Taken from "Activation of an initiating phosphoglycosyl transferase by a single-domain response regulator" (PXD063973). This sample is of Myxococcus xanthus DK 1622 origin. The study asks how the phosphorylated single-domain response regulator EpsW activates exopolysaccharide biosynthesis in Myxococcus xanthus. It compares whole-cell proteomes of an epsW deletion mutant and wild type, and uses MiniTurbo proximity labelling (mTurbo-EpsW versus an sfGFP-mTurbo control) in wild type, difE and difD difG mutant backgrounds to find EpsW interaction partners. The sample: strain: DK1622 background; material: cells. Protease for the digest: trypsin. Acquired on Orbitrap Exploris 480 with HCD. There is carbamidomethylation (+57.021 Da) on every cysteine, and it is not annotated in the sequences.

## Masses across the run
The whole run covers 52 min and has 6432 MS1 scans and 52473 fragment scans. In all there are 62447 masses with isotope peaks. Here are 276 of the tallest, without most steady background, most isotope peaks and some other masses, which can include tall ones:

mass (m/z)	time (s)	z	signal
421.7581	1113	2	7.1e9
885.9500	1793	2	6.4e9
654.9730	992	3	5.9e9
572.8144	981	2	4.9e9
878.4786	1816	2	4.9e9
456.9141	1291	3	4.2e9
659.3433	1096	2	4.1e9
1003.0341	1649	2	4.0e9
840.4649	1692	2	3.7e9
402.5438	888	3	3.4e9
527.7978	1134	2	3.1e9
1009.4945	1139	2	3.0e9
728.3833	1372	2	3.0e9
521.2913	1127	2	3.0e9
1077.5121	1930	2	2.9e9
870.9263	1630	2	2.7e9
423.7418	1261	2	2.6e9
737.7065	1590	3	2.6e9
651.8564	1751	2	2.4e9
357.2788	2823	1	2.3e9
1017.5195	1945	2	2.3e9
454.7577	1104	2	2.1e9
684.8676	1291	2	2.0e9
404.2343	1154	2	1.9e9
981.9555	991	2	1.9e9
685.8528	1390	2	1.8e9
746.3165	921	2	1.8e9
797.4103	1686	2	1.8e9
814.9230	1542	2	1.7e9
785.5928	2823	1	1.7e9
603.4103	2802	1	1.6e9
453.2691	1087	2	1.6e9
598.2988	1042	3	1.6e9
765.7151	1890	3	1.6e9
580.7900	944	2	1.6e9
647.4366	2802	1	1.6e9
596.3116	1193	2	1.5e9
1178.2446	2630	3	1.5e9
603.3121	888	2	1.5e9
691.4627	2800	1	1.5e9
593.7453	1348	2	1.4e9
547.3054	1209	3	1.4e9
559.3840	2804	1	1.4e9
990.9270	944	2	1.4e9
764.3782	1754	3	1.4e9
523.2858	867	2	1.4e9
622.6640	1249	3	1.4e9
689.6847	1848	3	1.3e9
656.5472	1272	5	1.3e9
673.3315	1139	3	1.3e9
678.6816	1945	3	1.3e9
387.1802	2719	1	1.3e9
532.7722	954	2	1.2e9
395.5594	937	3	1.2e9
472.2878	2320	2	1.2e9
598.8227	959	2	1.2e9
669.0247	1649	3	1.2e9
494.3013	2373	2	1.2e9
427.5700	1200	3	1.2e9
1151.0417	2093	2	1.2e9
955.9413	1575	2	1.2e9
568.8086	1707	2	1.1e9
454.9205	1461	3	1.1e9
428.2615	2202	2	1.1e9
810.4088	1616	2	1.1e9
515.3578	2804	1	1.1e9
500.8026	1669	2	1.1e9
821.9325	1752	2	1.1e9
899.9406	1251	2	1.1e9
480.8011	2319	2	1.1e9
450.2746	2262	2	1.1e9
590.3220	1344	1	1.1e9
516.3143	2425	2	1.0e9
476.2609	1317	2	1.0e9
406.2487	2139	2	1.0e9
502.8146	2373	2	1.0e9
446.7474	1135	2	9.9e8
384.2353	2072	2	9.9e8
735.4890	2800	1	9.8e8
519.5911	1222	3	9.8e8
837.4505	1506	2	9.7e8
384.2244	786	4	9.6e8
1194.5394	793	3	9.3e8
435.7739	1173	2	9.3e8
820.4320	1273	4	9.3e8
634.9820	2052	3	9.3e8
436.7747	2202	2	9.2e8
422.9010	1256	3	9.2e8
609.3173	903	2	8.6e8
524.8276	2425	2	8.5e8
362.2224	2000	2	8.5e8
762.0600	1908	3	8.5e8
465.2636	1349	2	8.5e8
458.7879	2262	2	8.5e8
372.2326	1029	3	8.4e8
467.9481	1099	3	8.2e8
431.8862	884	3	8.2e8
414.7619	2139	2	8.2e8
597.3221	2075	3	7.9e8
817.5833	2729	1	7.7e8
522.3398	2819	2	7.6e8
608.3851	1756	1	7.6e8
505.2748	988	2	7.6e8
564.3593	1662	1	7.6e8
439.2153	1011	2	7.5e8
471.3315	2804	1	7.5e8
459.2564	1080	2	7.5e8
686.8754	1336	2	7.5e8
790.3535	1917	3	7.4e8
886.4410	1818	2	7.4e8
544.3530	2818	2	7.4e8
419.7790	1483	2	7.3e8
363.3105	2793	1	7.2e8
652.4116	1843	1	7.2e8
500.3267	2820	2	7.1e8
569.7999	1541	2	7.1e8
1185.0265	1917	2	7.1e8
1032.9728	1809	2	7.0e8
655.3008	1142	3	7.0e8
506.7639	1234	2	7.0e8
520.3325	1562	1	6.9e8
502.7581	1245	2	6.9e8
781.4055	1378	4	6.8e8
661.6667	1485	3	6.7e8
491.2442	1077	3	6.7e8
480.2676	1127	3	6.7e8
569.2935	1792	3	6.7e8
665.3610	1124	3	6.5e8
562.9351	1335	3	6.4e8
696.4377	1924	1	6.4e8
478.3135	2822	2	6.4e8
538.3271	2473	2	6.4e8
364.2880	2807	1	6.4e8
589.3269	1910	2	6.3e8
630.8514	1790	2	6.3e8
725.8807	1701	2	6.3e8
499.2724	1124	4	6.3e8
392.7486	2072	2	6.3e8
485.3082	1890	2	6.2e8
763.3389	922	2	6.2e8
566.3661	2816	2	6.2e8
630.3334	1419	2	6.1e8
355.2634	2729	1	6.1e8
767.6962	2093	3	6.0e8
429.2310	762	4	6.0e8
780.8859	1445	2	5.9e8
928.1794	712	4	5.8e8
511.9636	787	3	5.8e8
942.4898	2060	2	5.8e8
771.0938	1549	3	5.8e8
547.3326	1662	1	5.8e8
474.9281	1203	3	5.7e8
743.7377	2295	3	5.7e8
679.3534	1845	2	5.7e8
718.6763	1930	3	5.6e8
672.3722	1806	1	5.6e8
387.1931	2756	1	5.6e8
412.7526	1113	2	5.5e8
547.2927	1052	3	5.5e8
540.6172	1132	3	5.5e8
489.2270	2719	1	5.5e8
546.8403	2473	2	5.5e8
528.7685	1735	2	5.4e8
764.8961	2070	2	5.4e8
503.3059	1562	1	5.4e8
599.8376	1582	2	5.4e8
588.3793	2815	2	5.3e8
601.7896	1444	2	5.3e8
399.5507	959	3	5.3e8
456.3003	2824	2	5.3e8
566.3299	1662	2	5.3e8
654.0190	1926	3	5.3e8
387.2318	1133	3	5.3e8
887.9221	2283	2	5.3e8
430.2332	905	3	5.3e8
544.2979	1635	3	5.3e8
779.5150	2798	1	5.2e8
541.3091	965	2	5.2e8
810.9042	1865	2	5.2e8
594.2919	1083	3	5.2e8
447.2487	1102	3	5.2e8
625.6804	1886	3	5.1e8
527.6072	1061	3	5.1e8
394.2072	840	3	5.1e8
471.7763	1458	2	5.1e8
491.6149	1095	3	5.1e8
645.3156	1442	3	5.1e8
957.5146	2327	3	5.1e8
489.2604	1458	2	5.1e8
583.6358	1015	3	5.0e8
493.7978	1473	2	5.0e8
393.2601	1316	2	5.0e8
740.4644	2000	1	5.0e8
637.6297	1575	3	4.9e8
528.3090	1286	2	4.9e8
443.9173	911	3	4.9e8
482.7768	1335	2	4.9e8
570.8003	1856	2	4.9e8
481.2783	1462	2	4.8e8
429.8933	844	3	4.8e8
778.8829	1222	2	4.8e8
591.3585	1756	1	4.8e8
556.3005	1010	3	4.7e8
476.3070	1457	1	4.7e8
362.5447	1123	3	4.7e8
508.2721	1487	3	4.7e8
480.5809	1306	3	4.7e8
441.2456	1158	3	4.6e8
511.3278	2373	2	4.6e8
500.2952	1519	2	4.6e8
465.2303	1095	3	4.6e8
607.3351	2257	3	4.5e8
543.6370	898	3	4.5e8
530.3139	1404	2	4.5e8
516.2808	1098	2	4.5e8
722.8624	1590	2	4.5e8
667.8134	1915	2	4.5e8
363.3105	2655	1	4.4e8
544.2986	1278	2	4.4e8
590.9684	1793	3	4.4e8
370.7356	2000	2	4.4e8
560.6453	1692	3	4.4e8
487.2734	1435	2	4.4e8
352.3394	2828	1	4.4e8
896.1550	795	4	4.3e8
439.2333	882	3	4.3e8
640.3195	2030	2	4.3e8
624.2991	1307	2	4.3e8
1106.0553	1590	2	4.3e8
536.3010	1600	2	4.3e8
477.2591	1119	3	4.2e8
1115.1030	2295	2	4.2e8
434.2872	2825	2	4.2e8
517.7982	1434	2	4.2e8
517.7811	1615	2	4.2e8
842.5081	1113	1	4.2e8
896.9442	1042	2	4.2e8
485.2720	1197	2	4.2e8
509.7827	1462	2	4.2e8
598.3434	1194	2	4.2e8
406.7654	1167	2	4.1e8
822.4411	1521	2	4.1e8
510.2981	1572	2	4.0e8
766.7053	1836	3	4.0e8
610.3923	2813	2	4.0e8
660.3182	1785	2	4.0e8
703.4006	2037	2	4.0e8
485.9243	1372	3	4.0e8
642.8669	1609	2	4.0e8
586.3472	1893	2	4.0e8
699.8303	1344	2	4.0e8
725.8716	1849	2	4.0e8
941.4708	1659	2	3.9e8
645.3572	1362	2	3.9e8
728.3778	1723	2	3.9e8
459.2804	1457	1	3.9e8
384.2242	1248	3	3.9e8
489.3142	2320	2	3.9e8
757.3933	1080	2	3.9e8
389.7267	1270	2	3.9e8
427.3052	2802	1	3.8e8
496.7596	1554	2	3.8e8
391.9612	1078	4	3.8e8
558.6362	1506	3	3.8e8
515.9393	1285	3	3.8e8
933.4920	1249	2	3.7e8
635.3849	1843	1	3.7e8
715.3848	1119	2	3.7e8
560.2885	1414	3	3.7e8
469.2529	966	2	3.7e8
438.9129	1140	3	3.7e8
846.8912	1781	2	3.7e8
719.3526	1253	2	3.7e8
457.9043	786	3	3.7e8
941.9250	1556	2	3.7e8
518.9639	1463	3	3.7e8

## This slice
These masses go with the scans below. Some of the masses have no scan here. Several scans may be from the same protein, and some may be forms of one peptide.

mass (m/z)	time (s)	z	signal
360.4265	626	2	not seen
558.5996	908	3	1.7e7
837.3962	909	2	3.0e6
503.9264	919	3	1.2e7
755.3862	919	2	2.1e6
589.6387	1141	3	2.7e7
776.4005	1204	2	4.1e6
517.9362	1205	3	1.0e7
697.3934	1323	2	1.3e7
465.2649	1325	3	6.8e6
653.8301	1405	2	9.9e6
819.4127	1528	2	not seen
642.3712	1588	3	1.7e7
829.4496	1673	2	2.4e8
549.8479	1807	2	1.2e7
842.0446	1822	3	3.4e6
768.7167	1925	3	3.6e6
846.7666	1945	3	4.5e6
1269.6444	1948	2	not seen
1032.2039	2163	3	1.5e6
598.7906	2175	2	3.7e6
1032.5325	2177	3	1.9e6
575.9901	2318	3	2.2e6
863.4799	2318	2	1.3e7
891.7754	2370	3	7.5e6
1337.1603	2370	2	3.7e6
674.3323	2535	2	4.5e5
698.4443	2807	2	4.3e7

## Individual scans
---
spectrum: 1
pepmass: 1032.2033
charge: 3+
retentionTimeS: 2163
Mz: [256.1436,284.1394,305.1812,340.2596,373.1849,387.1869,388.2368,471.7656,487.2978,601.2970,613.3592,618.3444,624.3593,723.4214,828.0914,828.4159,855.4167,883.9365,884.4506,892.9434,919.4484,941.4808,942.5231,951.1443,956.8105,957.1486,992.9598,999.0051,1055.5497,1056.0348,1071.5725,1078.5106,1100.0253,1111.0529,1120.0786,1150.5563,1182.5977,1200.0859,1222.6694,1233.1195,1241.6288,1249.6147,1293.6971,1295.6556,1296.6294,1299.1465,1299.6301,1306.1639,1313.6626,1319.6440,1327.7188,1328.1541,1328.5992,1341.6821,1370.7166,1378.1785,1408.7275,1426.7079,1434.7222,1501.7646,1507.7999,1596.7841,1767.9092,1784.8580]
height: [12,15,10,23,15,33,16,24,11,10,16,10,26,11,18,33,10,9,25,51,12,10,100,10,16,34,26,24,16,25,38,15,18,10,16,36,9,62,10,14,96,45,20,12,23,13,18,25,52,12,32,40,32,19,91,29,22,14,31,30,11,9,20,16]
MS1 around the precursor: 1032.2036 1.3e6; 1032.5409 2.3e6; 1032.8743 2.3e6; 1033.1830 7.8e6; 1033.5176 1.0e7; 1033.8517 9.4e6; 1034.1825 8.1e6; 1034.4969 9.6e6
Assignment: IILTGDPFQIDNPYVDATNNGLVHVVNR
ID confidence: 99%
Source protein: PhoH family protein (MXAN_3188, Q1D7I4)
Fragment matches:
y22++ 1241.6288
y26+++ isotope 957.1486
int. LTGD 387.1869
y26++ 1434.7222
y25++ 1378.1785
y5+ 624.3593
y16++ 884.4506
y18++ 999.0051
b3+ 340.2596
y13+ 1408.7275
y12+ 1293.6971
y16+ 1767.9092
y19++ 1055.5497
y26+++ 956.8105
b6+ 613.3592
y3+ 388.2368
b16-NH3+ 1784.8580
int. PFQ 373.1849
y22-NH3++ 1233.1195
y23++ 1299.1465
b24-H2O++ 1295.6556
y6+ 723.4214
y4+ 487.2978
y14+ 1507.7999
int. PFQID 601.2970
y17++ 941.4808
y20-NH3++ 1111.0529
y11+ 1222.6694

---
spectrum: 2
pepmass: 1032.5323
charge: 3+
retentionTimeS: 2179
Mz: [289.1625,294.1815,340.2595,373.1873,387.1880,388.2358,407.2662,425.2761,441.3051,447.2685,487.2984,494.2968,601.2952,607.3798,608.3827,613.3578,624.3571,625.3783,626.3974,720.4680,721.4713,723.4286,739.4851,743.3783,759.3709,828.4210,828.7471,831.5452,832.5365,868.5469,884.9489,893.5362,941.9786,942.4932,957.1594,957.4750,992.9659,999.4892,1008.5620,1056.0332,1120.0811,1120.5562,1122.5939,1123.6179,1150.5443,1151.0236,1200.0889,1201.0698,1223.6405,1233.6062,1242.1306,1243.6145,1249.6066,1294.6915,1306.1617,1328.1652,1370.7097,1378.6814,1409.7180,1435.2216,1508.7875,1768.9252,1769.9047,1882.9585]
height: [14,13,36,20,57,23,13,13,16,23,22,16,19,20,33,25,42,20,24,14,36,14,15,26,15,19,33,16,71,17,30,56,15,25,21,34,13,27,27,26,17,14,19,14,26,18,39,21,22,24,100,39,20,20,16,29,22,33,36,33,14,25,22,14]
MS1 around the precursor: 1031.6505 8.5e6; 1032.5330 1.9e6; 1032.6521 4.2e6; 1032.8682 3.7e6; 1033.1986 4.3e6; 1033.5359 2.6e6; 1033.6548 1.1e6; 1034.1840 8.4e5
Relative to scan 1, the neutral mass is about 0.99 Da heavier. The peaks in common include that scan's b3+, b6+, y3+, y4+, y5+ and y6+. Shifted by that mass: scan 1's y11+ to 1223.6405, y12+ to 1294.6915, y13+ to 1409.7180, y14+ to 1508.7875, y16+ to 1768.9252.
Assignment: IILTGDPFQIDNPYVDATNN[+0.9840]GLVHVVNR
ID confidence: 99%
Source protein: PhoH family protein (MXAN_3188, Q1D7I4)
Fragment matches:
y22++ 1242.1306
int. LTGD 387.1880
y8+ 893.5362
y5+ 624.3571
y13+ 1409.7180
b3+ 340.2595
y25++ 1378.6814
y26++ 1435.2216
y16++ 884.9489
y24++ 1328.1652
y18++ 999.4892
y9+ 1008.5620
y19++ 1056.0332
y16+ 1768.9252
b6+ 613.3578
y22-NH3++ 1233.6062
y8++ 447.2685
y3+ 388.2358
y11+ 1223.6405
y4+ 487.2984
y12+ 1294.6915
int. PFQ 373.1873
y10+ 1122.5939
y20++ 1120.0811
b4+ 441.3051
y17++ 941.9786
y17+ 1882.9585
y2+ 289.1625
y14+ 1508.7875
y6+ 723.4286

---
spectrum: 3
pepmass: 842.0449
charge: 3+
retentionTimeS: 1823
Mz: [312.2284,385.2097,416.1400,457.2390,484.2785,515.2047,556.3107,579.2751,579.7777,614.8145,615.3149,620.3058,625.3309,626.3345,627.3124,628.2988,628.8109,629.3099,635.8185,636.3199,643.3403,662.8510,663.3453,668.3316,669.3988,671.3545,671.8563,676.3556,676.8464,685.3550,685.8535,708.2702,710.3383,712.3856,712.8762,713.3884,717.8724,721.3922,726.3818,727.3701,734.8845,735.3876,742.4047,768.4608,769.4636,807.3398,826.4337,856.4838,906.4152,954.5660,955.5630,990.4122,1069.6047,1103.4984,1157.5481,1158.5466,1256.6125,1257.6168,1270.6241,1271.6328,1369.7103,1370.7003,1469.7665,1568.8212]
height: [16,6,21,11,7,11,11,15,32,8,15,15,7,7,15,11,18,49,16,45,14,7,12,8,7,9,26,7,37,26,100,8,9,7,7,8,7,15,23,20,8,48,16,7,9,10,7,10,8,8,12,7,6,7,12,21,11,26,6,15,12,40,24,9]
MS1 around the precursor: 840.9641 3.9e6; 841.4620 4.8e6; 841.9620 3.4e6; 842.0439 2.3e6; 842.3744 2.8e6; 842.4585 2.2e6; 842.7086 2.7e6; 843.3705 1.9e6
Assignment: no confident match

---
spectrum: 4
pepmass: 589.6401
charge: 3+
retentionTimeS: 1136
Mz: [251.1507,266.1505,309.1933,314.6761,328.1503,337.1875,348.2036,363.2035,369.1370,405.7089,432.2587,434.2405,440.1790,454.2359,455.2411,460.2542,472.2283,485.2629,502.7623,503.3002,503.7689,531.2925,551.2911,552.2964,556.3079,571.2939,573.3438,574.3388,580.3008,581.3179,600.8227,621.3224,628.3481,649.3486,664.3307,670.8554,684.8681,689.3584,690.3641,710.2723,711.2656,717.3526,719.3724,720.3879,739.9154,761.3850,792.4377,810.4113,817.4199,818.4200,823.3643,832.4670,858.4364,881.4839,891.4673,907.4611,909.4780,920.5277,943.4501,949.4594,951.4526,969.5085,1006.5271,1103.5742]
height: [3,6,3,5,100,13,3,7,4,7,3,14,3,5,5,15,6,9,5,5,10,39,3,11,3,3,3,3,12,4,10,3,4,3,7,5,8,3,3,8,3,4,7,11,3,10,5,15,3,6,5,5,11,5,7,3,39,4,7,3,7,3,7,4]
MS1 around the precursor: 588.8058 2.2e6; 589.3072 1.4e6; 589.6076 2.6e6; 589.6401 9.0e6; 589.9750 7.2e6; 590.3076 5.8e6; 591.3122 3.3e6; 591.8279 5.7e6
Assignment: not identified

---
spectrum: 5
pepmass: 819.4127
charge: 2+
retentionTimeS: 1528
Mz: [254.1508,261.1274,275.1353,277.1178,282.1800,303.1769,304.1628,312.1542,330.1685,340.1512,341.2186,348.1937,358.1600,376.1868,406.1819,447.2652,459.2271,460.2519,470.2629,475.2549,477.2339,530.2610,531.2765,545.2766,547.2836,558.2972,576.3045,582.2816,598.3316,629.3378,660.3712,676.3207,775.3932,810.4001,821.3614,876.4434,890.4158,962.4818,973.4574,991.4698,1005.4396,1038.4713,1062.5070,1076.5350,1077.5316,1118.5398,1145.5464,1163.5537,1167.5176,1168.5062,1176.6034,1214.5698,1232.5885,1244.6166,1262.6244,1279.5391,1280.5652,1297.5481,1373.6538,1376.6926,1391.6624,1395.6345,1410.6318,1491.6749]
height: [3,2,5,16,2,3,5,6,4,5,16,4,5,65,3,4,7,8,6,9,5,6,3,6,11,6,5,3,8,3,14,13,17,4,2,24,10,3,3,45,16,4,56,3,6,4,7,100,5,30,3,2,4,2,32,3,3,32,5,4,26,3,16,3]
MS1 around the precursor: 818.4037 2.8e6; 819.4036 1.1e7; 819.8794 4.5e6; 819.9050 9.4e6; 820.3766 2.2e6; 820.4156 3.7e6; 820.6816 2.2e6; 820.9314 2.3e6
Assignment: VFEVTADTDLSGVER
ID confidence: 90%
Source protein: Lipoprotein (MXAN_6367, Q1CYN2)
Fragment matches:
y11+ 1163.5537
b3+ 376.1868
y10+ 1062.5070
y9+ 991.4698
y12+ 1262.6244
y13+ 1391.6624
y8+ 876.4434
y7+ 775.3932
int. FE 277.1178
y6+ 660.3712
y5+ 547.2836
b4+ 475.2549
y4+ 460.2519
y11-H2O+ 1145.5464
int. EVT-H2O 312.1542
y5-NH3+ 530.2610
b5-H2O+ 558.2972
y2+ 304.1628
b5+ 576.3045
y13-H2O+ 1373.6538
int. FEVT 477.2339
a3+ 348.1937
precursor-H2O++ 810.4001
int. EVT 330.1685
y11++ 582.2816
y9-H2O+ 973.4574
y12-H2O+ 1244.6166

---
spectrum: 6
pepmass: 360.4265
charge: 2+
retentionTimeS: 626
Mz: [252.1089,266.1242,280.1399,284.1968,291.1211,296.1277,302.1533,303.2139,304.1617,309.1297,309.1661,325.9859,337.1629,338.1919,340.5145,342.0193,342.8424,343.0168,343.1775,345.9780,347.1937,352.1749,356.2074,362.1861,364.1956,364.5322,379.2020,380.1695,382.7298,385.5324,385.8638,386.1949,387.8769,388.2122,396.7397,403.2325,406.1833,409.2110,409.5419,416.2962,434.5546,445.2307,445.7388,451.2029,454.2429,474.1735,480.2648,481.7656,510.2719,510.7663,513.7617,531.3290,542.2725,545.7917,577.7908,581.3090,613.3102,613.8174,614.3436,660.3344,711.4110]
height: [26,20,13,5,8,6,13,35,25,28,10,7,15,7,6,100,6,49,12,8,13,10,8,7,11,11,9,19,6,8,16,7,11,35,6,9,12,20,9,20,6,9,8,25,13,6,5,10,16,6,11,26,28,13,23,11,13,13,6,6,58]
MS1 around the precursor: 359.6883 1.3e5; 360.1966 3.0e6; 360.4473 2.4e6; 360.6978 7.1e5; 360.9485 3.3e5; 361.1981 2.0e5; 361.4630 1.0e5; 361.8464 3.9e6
Assignment: none found

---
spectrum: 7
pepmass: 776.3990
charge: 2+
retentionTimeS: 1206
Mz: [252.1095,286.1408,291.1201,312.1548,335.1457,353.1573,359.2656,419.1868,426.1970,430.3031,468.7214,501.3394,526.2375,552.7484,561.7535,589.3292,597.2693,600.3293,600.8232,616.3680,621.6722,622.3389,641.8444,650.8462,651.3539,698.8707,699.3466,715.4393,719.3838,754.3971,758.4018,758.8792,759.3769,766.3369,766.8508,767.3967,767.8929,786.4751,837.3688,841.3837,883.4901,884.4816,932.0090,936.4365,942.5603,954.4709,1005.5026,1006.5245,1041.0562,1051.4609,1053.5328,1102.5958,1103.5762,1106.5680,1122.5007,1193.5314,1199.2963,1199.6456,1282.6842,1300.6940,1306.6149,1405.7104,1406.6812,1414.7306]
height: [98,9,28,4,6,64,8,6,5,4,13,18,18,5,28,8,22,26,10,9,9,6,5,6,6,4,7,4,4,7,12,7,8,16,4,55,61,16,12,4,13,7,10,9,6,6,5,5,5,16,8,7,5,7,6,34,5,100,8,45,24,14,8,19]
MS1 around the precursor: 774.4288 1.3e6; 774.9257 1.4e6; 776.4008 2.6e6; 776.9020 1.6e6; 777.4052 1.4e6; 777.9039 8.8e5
Assignment: HNTPCGVAVDAALVK
ID confidence: 99%
Source protein: Bifunctional purine biosynthesis protein PurH (purH, Q1D898)
Fragment matches:
y12+ 1199.6456
b2+ 252.1095
b3+ 353.1573
precursor-NH3++ 767.8929
precursor-H2O++ 767.3967
y13+ 1300.6940
b12+ 1193.5314
b11++ 561.7535
y12++ 600.3293
b13+ 1306.6149
b12++ 597.2693
y14+ 1414.7306
y5+ 501.3394
b10++ 526.2375
b10+ 1051.4609
b7+ 766.3369
y8+ 786.4751
b9++ 468.7214
b8+ 837.3688
int. AVD 286.1408
b9+ 936.4365
y6+ 616.3680
y13-H2O+ 1282.6842
y3+ 359.2656
y11+ 1102.5958
y13++ isotope 651.3539
b8++ 419.1868
y13++ 650.8462
b3-H2O+ 335.1457
y10+ 942.5603
b11+ 1122.5007
b11-H2O++ 552.7484
y13-H2O++ 641.8444
y14-H2O++ 698.8707
y7+ 715.4393
y4+ 430.3031

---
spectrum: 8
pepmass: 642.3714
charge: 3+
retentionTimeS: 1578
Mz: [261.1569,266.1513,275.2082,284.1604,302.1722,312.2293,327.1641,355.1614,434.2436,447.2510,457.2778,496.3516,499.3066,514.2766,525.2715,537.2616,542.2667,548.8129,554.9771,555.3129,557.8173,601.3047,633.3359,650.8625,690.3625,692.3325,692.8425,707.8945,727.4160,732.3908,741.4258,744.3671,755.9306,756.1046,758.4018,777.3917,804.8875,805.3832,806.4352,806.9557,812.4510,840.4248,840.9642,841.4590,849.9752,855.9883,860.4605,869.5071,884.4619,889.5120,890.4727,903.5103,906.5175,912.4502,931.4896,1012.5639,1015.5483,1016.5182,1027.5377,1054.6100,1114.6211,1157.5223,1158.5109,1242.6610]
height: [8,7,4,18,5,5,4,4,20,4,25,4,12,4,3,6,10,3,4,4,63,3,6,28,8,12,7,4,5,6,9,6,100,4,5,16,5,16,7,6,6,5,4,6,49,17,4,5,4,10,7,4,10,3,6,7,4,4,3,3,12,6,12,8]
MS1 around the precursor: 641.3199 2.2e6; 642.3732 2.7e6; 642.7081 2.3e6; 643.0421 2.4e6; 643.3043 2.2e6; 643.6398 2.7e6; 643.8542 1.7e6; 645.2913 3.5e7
Assignment: LLSTGGTLEALKGAGVPVNK
ID confidence: 90%
Source protein: Bifunctional purine biosynthesis protein PurH (purH, Q1D898)
Fragment matches:
y16++ 755.9306
y18++ 849.9752
y4+ 457.2778
int. LST-H2O 284.1604
y19++ 906.5175
y8+ 741.4258
y2+ 261.1569
y18-NH3++ 841.4590
int. LST 302.1722
y15++ 727.4160
y18-H2O++ 840.9642

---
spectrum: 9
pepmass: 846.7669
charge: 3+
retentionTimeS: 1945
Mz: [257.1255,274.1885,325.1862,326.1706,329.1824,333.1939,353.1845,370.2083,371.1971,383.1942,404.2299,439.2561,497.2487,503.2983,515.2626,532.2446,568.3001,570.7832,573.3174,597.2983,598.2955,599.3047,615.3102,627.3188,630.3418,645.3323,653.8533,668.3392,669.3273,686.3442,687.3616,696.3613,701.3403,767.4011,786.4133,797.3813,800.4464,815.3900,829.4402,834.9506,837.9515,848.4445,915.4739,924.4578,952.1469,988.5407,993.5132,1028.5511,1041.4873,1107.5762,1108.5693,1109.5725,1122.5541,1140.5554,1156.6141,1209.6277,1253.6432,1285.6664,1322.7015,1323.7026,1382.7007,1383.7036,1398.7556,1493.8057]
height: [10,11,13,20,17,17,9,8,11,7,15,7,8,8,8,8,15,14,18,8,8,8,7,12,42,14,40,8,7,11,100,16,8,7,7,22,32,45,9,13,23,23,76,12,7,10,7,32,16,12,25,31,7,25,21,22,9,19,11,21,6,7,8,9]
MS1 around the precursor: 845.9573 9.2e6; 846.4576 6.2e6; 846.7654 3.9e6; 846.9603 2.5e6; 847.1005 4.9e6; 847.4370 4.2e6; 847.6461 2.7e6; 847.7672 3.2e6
Assignment: QTVASGAAEPEVIEQIDIGGPAMVR
ID confidence: 99%
Source protein: Bifunctional purine biosynthesis protein PurH (purH, Q1D898)
Fragment matches:
y7+ 687.3616
y9+ 915.4739
b9+ 815.3900
y6+ 630.3418
y10+ 1028.5511
y8+ 800.4464
b12+ 1140.5554
b9-H2O+ 797.3813
y11+ 1156.6141
int. PEV 326.1706
y12+ 1285.6664
y5+ 573.3174
b3+ 329.1824
b11+ 1041.4873
int. PEVIEQ 696.3613
int. PEVIE 568.3001
int. IGGP 325.1862
b8+ 686.3442
y2+ 274.1885
b13+ 1253.6432
y13+ 1398.7556
b8-H2O+ 668.3392
b7-H2O+ 597.2983
int. PEVI 439.2561
b4-NH3+ 383.1942
b8-NH3+ 669.3273
b12-H2O+ 1122.5541
b14+ isotope 1383.7036
b7+ 615.3102
b14+ 1382.7007

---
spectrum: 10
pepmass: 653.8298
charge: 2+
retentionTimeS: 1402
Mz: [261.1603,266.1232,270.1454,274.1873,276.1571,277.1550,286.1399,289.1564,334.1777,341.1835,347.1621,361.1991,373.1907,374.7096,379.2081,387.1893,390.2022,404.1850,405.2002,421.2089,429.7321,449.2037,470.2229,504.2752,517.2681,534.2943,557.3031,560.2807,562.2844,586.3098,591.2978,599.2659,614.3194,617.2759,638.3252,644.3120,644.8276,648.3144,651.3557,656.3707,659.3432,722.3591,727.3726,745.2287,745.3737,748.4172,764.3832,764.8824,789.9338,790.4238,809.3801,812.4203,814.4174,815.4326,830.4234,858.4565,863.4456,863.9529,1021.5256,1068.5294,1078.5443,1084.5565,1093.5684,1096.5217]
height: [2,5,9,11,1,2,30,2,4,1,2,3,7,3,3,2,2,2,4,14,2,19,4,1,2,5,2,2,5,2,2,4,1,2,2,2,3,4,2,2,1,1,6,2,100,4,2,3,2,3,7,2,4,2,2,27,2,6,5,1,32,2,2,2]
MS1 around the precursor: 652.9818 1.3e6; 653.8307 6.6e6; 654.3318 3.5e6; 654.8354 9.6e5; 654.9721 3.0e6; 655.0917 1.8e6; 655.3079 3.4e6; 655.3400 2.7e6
Assignment: DIGYLPGSVEEK
ID confidence: 99%
Source protein: PhoH family protein (MXAN_3188, Q1D7I4)
Fragment matches:
y7+ 745.3737
y10+ 1078.5443
b3+ 286.1399
y8+ 858.4565
b4+ 449.2037
a4+ 421.2089
y7++ 373.1907
y7-H2O+ 727.3726
b5+ 562.2844
y9+ 1021.5256
a5+ 534.2943
y6+ 648.3144
int. PGSVE 470.2229
int. IGY 334.1777
int. PGSVEE 599.2659
y3+ 405.2002
precursor-H2O++ 644.8276
y5+ 591.2978
y3-H2O+ 387.1893
y8++ 429.7321
int. YL 277.1550
int. PGSV 341.1835
y4+ 504.2752
y2+ 276.1571
b6+ 659.3432

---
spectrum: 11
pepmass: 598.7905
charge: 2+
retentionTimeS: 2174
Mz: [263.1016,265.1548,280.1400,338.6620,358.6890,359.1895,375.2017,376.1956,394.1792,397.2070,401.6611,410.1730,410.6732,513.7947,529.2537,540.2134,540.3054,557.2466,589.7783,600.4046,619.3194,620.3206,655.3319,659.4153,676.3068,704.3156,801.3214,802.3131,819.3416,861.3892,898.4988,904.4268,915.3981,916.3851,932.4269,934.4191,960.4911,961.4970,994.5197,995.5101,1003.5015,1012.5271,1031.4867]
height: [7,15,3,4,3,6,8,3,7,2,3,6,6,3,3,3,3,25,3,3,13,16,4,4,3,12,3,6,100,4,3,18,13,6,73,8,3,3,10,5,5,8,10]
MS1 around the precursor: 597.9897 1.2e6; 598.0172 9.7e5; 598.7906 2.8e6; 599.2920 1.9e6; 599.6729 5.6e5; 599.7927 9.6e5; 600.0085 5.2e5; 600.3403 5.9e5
Assignment: AHANYFDLVF
ID confidence: 99%
Source protein: Lipoprotein (MXAN_6367, Q1CYN2)
Fragment matches:
b7+ 819.3416
b8+ 932.4269
b5+ 557.2466
a8+ 904.4268
y2+ 265.1548
b8-NH3+ 915.3981
b6+ 704.3156
b9+ 1031.4867
int. FD 263.1016
b4+ 394.1792
b7++ isotope 410.6732
b7++ 410.1730
b7-NH3+ 802.3131
a9+ 1003.5015
b3+ 280.1400
a5+ 529.2537
b7-NH3++ 401.6611

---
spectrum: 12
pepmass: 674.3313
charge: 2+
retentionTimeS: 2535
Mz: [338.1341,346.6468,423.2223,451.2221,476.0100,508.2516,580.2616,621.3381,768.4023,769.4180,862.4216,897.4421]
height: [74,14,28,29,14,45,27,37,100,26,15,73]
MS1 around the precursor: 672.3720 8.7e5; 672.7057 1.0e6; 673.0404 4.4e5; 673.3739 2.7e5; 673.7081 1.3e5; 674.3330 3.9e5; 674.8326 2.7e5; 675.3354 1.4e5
Assignment: [-17.0265]-QPELEFIFDAR
ID confidence: 99%
Source protein: Lipoprotein (MXAN_6367, Q1CYN2)
Fragment matches:
y6+ 768.4023
b3+ 338.1341
y7+ 897.4421
y4+ 508.2516
y5+ 621.3381
b4+ 451.2221
a4+ 423.2223
b5+ 580.2616

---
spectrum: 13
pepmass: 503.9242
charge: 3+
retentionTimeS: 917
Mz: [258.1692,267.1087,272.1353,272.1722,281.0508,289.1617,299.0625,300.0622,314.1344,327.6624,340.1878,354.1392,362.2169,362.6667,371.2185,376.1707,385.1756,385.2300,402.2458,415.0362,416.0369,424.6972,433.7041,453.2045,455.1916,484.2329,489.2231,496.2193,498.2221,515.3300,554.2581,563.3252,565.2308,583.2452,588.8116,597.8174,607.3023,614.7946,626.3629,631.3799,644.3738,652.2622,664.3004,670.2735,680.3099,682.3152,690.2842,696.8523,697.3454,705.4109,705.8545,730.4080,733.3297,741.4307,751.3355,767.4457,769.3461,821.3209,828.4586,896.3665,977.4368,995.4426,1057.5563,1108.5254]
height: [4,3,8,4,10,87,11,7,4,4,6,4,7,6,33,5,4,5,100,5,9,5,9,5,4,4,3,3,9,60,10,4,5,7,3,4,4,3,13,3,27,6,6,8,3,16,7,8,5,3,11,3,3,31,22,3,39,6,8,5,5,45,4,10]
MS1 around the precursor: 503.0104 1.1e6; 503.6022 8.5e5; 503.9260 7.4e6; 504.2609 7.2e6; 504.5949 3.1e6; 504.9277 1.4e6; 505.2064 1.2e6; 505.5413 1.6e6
Assignment: VSEHTQSPEILGGR
ID confidence: 99%
Source protein: Bifunctional purine biosynthesis protein PurH (purH, Q1D898)
Fragment matches:
y4+ 402.2458
y3+ 289.1617
y5+ 515.3300
b9+ 995.4426
b7+ 769.3461
y7++ 371.2185
y7+ 741.4307
y6+ 644.3738
b7-H2O+ 751.3355
b6+ 682.3152
y6-H2O+ 626.3629
y13++ 705.8545
b10+ 1108.5254
b5+ 554.2581
b8++ 433.7041
b9++ 498.2221
y3-NH3+ 272.1353
y8+ 828.4586
y13-H2O++ 696.8523
y7-H2O++ 362.2169
b6-H2O+ 664.3004
int. PEI 340.1878
b8-H2O++ 424.6972
b7-H2O++ 376.1707
b4+ 453.2045
y13-NH3++ 697.3454
b9-H2O+ 977.4368
y10+ 1057.5563
int. SEH 354.1392
int. SPE 314.1344
int. SEHT 455.1916
y11++ 597.8174
b7++ 385.1756
y5++ 258.1692
int. EH 267.1087
y11-H2O++ 588.8116
b9-H2O++ 489.2231

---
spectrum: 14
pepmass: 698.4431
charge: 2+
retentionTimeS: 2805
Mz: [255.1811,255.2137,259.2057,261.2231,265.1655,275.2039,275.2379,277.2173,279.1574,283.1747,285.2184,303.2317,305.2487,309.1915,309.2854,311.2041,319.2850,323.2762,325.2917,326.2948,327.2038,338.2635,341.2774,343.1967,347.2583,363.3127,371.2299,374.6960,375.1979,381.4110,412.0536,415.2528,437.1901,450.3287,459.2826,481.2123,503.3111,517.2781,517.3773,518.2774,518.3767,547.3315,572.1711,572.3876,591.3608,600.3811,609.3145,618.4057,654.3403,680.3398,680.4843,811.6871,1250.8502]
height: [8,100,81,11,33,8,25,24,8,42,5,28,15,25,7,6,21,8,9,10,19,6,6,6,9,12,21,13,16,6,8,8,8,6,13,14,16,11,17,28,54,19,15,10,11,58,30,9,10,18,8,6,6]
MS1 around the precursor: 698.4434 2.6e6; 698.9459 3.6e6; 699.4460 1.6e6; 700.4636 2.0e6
Assignment: no confident match

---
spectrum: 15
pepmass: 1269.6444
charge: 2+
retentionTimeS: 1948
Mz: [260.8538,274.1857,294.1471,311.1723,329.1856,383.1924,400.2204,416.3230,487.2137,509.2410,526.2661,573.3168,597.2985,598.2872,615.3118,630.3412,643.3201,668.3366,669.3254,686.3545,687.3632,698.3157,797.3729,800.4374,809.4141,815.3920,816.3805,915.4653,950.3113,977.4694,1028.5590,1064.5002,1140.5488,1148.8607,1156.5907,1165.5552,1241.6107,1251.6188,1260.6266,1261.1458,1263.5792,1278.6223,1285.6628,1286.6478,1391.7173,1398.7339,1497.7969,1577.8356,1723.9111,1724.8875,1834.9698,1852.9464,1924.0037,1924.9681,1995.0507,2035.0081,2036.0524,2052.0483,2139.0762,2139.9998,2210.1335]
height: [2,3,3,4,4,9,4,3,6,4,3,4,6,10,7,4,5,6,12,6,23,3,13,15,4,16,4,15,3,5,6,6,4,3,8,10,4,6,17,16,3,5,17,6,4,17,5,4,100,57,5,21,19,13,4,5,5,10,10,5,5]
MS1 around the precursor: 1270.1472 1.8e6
Same neutral mass as scan 9, in a different charge state and at about the same time. The peaks in common include that scan's y5+, y6+, y7+, y8+, y9+, y10+, y12+ and y13+.
Assignment: QTVASGAAEPEVIEQIDIGGPAMVR
ID confidence: 99%
Source protein: Bifunctional purine biosynthesis protein PurH (purH, Q1D898)
Fragment matches:
y16+ 1723.9111
y7+ 687.3632
y17+ 1852.9464
y18+ 1924.0037
precursor-H2O++ 1260.6266
y13+ 1398.7339
y12+ 1285.6628
b9+ 815.3920
precursor-NH3++ 1261.1458
y8+ 800.4374
y9+ 915.4653
b9-H2O+ 797.3729
b8-NH3+ 669.3254
b7-NH3+ 598.2872
y20+ 2052.0483
y21+ 2139.0762
b4-NH3+ 383.1924
b7+ 615.3118
b8-H2O+ 668.3366
y10+ 1028.5590
b7-H2O+ 597.2985
b8+ 686.3545
y14+ 1497.7969
y22+ 2210.1335
y17-H2O+ 1834.9698
y20-NH3+ 2035.0081
y12++ 643.3201
b3+ 329.1856
b4+ 400.2204
y6+ 630.3412
y19+ 1995.0507
b3-H2O+ 311.1723
b12+ 1140.5488
y5+ 573.3168
b6-H2O+ 526.2661
y2+ 274.1857

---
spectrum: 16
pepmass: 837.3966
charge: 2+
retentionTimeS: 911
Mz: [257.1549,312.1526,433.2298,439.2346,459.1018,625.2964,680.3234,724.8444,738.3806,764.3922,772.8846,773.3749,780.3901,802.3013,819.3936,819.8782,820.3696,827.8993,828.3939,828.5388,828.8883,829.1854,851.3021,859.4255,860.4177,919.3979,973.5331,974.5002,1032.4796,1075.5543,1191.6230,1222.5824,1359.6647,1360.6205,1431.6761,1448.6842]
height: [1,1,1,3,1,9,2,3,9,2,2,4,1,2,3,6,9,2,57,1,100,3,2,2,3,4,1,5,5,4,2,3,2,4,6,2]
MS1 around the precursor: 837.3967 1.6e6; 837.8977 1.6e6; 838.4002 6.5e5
Assignment: QPGSNDTHVIGEYTR
ID confidence: 99%
Source protein: Lipoprotein (MXAN_6367, Q1CYN2)
Fragment matches:
precursor-NH3++ 828.8883
precursor-H2O++ 828.3939
y6+ 738.3806
y5+ 625.2964
b10-NH3+ 1032.4796
y8+ 974.5002
y9+ 1075.5543
y14++ 773.3749
b9-NH3+ 919.3979
y13++ 724.8444
y3+ 439.2346
y13+ 1448.6842

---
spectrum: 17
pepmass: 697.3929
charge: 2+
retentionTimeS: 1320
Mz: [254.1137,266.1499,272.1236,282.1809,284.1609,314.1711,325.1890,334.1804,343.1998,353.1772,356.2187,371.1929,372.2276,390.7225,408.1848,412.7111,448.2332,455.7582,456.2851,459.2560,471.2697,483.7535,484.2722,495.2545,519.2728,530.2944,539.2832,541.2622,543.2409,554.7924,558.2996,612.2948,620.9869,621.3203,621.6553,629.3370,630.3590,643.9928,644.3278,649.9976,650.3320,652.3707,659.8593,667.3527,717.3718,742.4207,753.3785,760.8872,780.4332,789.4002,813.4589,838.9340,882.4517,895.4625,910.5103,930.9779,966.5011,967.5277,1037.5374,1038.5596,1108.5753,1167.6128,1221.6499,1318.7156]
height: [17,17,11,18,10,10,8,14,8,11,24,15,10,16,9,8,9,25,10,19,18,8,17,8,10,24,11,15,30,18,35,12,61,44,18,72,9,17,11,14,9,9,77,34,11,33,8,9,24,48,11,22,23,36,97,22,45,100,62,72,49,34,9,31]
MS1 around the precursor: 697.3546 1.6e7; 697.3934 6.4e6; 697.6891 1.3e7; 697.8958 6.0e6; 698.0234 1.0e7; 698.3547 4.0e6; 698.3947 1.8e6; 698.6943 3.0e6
Assignment: LLEAGPALASPQAR
ID confidence: 99%
Source protein: Bifunctional purine biosynthesis protein PurH (purH, Q1D898)
Fragment matches:
y10+ 967.5277
y9+ 910.5103
y11+ 1038.5596
y6+ 629.3370
y5+ 558.2996
y12+ 1167.6128
y7+ 742.4207
y9++ 455.7582
b3+ 356.2187
y4+ 471.2697
int. PAL 282.1809
b5+ 484.2722
int. LEAG 371.1929
y8+ 813.4589
int. LEA 314.1711
a5+ 456.2851
b7+ 652.3707
int. ALAS 343.1998

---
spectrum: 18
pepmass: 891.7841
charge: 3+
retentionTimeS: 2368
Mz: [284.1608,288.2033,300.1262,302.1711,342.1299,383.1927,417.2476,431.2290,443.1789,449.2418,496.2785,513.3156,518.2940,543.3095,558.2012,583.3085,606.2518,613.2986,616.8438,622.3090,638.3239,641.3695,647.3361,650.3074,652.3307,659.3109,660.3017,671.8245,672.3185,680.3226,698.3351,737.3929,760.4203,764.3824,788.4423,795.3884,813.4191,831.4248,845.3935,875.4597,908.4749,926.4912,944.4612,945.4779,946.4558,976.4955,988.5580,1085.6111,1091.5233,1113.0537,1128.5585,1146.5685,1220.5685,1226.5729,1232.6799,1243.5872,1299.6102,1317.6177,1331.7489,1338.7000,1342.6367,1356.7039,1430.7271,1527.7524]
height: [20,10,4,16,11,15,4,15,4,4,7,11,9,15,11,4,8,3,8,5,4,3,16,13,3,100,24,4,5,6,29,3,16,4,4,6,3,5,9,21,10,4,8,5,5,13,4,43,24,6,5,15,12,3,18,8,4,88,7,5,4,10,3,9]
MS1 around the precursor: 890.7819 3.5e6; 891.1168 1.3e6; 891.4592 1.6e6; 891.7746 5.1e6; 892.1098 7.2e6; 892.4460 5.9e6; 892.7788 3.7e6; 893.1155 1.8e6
Assignment: SITFPLGDISDPLPEDTDIETELR
ID confidence: 90%
Source protein: Lipoprotein (MXAN_6367, Q1CYN2)
Fragment matches:
y11++ 659.3109
y11+ 1317.6177
y9+ 1091.5233
b3-H2O+ 284.1608
y5+ 647.3361
y6+ 760.4203
b3+ 302.1711
b4-H2O+ 431.2290
int. PLGD 383.1927
b11+ 1146.5685
y11-H2O++ 650.3074
y8+ 976.4955
y10+ 1220.5685
int. PED 342.1299
int. PEDTD 558.2012
b13+ 1356.7039
y2+ 288.2033
y4+ 518.2940
y13+ 1527.7524
int. PLGDI 496.2785
y20++ 1113.0537
b13-H2O+ 1338.7000
b11-H2O+ 1128.5585
b8+ 831.4248
y11-H2O+ 1299.6102
y13++ 764.3824
int. PLGDIS 583.3085
b4+ 449.2418
y3+ 417.2476
int. PEDT 443.1789
b9-H2O+ 926.4912
b8-H2O+ 813.4191
b6-H2O+ 641.3695

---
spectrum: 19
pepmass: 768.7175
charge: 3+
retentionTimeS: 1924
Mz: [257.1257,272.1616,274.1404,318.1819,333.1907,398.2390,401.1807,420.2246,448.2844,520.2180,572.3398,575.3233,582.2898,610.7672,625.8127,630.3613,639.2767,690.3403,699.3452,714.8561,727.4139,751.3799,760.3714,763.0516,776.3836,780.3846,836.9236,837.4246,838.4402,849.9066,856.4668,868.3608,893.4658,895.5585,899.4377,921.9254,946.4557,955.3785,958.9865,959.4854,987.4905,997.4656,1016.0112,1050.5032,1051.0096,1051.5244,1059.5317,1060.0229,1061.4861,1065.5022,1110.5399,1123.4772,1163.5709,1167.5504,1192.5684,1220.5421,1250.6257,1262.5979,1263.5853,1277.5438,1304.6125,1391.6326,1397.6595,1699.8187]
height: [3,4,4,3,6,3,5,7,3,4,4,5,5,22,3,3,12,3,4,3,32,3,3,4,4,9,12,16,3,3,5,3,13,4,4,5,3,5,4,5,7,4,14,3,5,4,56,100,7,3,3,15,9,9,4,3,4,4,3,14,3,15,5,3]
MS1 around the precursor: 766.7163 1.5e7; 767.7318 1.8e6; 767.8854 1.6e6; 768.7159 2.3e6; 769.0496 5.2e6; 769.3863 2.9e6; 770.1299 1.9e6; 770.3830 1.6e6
Assignment: SVSGGMLLMDRDSVEPPLSWK
ID confidence: 99%
Source protein: Bifunctional purine biosynthesis protein PurH (purH, Q1D898)
Fragment matches:
y19++ 1059.5317
y6+ 727.4139
y14++ isotope 837.4246
y18++ 1016.0112
y15++ 893.4658
y14++ 836.9236
y13++ 780.3846
y17++ 987.4905
y3+ 420.2246
y2+ 333.1907
y19-NH3++ 1051.0096
y16++ isotope 959.4854
y7+ 856.4668
precursor-NH3+++ 763.0516
b3+ 274.1404
b12+ 1262.5979
y16++ 958.9865
y5+ 630.3613
y19-H2O++ 1050.5032
y12++ 714.8561
y7-H2O+ 838.4402

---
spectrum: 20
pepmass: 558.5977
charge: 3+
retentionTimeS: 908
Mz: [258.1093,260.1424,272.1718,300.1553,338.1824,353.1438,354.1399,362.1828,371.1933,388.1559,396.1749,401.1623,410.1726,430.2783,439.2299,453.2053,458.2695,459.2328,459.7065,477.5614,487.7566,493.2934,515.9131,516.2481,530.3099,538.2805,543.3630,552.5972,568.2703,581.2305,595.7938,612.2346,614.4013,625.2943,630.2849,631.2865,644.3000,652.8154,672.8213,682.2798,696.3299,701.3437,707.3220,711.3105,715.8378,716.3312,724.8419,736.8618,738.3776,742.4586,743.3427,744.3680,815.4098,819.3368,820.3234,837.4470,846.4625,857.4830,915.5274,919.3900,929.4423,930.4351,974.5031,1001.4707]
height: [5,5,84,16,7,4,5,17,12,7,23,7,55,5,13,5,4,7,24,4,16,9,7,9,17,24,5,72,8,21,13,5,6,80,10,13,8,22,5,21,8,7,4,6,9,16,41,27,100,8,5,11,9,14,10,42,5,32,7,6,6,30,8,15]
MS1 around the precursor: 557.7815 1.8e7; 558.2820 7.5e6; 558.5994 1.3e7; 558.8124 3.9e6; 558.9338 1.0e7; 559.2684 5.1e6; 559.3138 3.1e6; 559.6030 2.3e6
Same neutral mass as scan 16, in a different charge state and at about the same time. The peaks in common include scan 16's y3+, y5+, y6+, y8+ and y13++.
Assignment: QPGSNDTHVIGEYTR
ID confidence: 90%
Source protein: Lipoprotein (MXAN_6367, Q1CYN2)
Fragment matches:
y6+ 738.3776
y5+ 625.2943
precursor-H2O+++ 552.5972
b8-H2O++ 410.1726
y7+ 837.4470
y13++ 724.8419
y9++ 538.2805
b9-H2O++ 459.7065
y11++ 652.8154
b6-H2O+ 581.2305
b7-H2O+ 682.2798
int. IGE 300.1553
y13-NH3++ 716.3312
y8++ 487.7566
b8-H2O+ 819.3368
y10++ 595.7938
y3+ 439.2299
b8-NH3+ 820.3234
b10-H2O++ 516.2481
y13-H2O++ 715.8378
y11-NH3++ 644.3000
y4+ 568.2703
y8+ 974.5031
y12++ 696.3299
int. THV 338.1824
y14+++ 515.9131
b9-NH3+ 919.3900
int. DTH 354.1399
b4-NH3+ 353.1438

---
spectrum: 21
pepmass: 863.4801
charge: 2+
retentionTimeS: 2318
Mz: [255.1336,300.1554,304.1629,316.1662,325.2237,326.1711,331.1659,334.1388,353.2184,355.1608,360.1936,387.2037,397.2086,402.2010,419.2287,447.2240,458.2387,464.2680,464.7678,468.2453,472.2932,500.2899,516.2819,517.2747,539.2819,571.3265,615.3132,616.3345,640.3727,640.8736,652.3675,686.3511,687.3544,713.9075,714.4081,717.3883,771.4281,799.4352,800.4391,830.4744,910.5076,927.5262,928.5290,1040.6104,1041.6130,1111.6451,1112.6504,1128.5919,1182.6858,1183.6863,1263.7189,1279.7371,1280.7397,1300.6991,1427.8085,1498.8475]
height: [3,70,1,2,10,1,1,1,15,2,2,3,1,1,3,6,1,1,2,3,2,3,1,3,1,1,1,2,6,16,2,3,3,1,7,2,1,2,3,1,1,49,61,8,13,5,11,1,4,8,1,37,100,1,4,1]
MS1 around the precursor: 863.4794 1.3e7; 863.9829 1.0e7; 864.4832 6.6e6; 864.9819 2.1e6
Assignment: DLAFPAALPLTVNVER
ID confidence: 99%
Source protein: Lipoprotein (MXAN_6367, Q1CYN2)
Fragment matches:
b3+ 300.1554
y8+ 927.5262
y12+ 1279.7371
int. PAAL 353.2184
y9+ 1040.6104
b4+ 447.2240
y12++ 640.3727
y10+ 1111.6451
y11+ 1182.6858
a4+ 419.2287
b7+ 686.3511
y4+ 517.2747
int. AFPA 387.2037
b8+ 799.4352
y6+ 717.3883
int. AFP 316.1662
y13++ 713.9075
b6+ 615.3132
y7+ 830.4744
y8++ 464.2680
y8-NH3+ 910.5076
y2+ 304.1629

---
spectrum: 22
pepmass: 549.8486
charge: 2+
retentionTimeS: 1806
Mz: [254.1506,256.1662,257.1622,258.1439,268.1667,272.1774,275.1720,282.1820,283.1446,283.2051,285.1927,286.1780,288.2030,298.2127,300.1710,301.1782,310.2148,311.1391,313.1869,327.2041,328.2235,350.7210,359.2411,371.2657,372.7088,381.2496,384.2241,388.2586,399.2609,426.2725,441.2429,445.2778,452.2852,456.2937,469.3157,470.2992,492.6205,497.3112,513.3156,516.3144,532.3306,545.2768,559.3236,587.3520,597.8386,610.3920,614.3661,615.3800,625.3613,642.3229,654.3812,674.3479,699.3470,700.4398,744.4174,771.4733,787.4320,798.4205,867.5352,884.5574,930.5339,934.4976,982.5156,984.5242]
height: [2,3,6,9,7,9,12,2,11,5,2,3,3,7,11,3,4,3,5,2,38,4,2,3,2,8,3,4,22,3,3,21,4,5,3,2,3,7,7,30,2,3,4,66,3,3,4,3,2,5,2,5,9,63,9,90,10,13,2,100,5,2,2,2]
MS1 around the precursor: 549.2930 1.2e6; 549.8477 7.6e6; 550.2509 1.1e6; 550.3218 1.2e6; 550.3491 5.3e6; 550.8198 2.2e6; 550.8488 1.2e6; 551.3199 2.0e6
Assignment: TLLAIAAGLQK
ID confidence: 99%
Source protein: PhoH family protein (MXAN_3188, Q1D7I4)
Fragment matches:
y9+ 884.5574
y8+ 771.4733
y6+ 587.3520
y7+ 700.4398
b3+ 328.2235
y5+ 516.3144
b4+ 399.2609
y4+ 445.2778
y2+ 275.1720
y2-NH3+ 258.1439
b4-H2O+ 381.2496
int. LLA 298.2127
y2-H2O+ 257.1622
int. IAAG 313.1869
y7++ 350.7210
b3-H2O+ 310.2148
y3+ 388.2586
int. AIA 256.1662
a4+ 371.2657
y9-NH3+ 867.5352
int. AIAA 327.2041
Further peaks fit a co-eluting peptide: YFLDGLVDR [z=2] - b2+ 311.1391, y5+ 559.3236, y6+ 674.3479, y7+ 787.4320, y8+ 934.4976

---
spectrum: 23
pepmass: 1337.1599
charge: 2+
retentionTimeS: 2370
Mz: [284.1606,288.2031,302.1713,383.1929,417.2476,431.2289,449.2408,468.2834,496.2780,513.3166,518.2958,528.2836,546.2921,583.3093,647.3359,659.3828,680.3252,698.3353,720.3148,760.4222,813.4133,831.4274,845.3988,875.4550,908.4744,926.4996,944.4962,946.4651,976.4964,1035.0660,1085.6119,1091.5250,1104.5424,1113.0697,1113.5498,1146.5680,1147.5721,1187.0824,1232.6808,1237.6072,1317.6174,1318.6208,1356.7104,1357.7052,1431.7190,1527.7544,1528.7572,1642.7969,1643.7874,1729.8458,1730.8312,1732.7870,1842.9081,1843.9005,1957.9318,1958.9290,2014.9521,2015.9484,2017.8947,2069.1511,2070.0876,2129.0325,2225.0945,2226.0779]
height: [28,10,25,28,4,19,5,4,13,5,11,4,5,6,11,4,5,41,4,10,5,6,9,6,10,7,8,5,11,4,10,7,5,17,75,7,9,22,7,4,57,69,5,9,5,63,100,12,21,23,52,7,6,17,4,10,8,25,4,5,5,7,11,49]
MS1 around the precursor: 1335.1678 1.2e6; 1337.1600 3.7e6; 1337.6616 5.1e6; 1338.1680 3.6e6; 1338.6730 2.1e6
The same neutral mass as scan 18, in a different charge state and at about the same time. The peaks in common include that scan's y3+, y4+, y5+, y6+, y8+, y9+, y11+ and y13+.
Assignment: SITFPLGDISDPLPEDTDIETELR
ID confidence: 99%
Source protein: Lipoprotein (MXAN_6367, Q1CYN2)
Fragment matches:
y13+ isotope 1528.7572
y11+ isotope 1318.6208
y13+ 1527.7544
y11+ 1317.6174
int. PLGD 383.1929
b3-H2O+ 284.1606
b3+ 302.1713
y15+ 1729.8458
y14+ isotope 1643.7874
b4-H2O+ 431.2289
int. PLGDI 496.2780
y14+ 1642.7969
y8+ 976.4964
y4+ 518.2958
y5+ 647.3359
y20+ 2225.0945
y6+ 760.4222
y2+ 288.2031
b11+ isotope 1147.5721
b13+ isotope 1357.7052
b9+ 944.4962
y18+ 2014.9521
b11+ 1146.5680
y9+ 1091.5250
b9-H2O+ 926.4996
int. PLGDIS 583.3093
b8+ 831.4274
y7+ 875.4550
y16+ 1842.9081
b13+ 1356.7104
y20-NH3++ 1104.5424
b5+ 546.2921
b8-H2O+ 813.4133
b4+ 449.2408
b5-H2O+ 528.2836
y17+ 1957.9318
b6+ 659.3828
y3+ 417.2476

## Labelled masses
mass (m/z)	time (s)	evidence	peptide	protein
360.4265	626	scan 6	unlabelled	-
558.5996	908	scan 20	QPGSNDTHVIGEYTR	Lipoprotein (Q1CYN2)
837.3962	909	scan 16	QPGSNDTHVIGEYTR	Lipoprotein (Q1CYN2)
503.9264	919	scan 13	VSEHTQSPEILGGR	purH
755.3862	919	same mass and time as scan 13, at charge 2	VSEHTQSPEILGGR	purH
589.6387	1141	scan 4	unlabelled	-
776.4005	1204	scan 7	HNTPCGVAVDAALVK	purH
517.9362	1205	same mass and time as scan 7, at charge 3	HNTPCGVAVDAALVK	purH
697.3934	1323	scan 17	LLEAGPALASPQAR	purH
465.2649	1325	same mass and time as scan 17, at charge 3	LLEAGPALASPQAR	purH
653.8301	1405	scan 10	DIGYLPGSVEEK	PhoH family protein (Q1D7I4)
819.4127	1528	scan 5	VFEVTADTDLSGVER	Lipoprotein (Q1CYN2)
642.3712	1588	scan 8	LLSTGGTLEALKGAGVPVNK	purH
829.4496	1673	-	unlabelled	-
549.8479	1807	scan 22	TLLAIAAGLQK	PhoH family protein (Q1D7I4)
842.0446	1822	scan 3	unlabelled	-
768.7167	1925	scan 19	SVSGGMLLMDRDSVEPPLSWK	purH
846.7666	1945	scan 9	QTVASGAAEPEVIEQIDIGGPAMVR	purH
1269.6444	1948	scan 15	QTVASGAAEPEVIEQIDIGGPAMVR	purH
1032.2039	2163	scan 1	IILTGDPFQIDNPYVDATNNGLVHVVNR	PhoH family protein (Q1D7I4)
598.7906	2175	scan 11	AHANYFDLVF	Lipoprotein (Q1CYN2)
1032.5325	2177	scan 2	IILTGDPFQIDNPYVDATNN[+0.9840]GLVHVVNR	PhoH family protein (Q1D7I4)
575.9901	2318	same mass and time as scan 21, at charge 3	DLAFPAALPLTVNVER	Lipoprotein (Q1CYN2)
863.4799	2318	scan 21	DLAFPAALPLTVNVER	Lipoprotein (Q1CYN2)
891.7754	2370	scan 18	SITFPLGDISDPLPEDTDIETELR	Lipoprotein (Q1CYN2)
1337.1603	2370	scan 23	SITFPLGDISDPLPEDTDIETELR	Lipoprotein (Q1CYN2)
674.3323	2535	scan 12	[-17.0265]-QPELEFIFDAR	Lipoprotein (Q1CYN2)
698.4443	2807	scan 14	unlabelled	-

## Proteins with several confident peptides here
- Scans 1, 2, 10 and 22: 3 peptides of PhoH family protein (MXAN_3188, Q1D7I4). These scans cover residues 259-269, 291-302 and 384-411 of its 439 residues.
- Scans 5, 11, 12, 16, 18, 20, 21 and 23: 6 peptides of Lipoprotein (MXAN_6367, Q1CYN2). These scans cover residues 40-79, 82-96, 103-117, 142-152 and 172-181 of its 181 residues.
- Scans 7, 8, 9, 13, 15, 17 and 19: 6 peptides of Bifunctional purine biosynthesis protein PurH (purH, Q1D898). These scans cover residues 27-60, 105-129, 273-287, 348-361 and 370-390 of its 514 residues.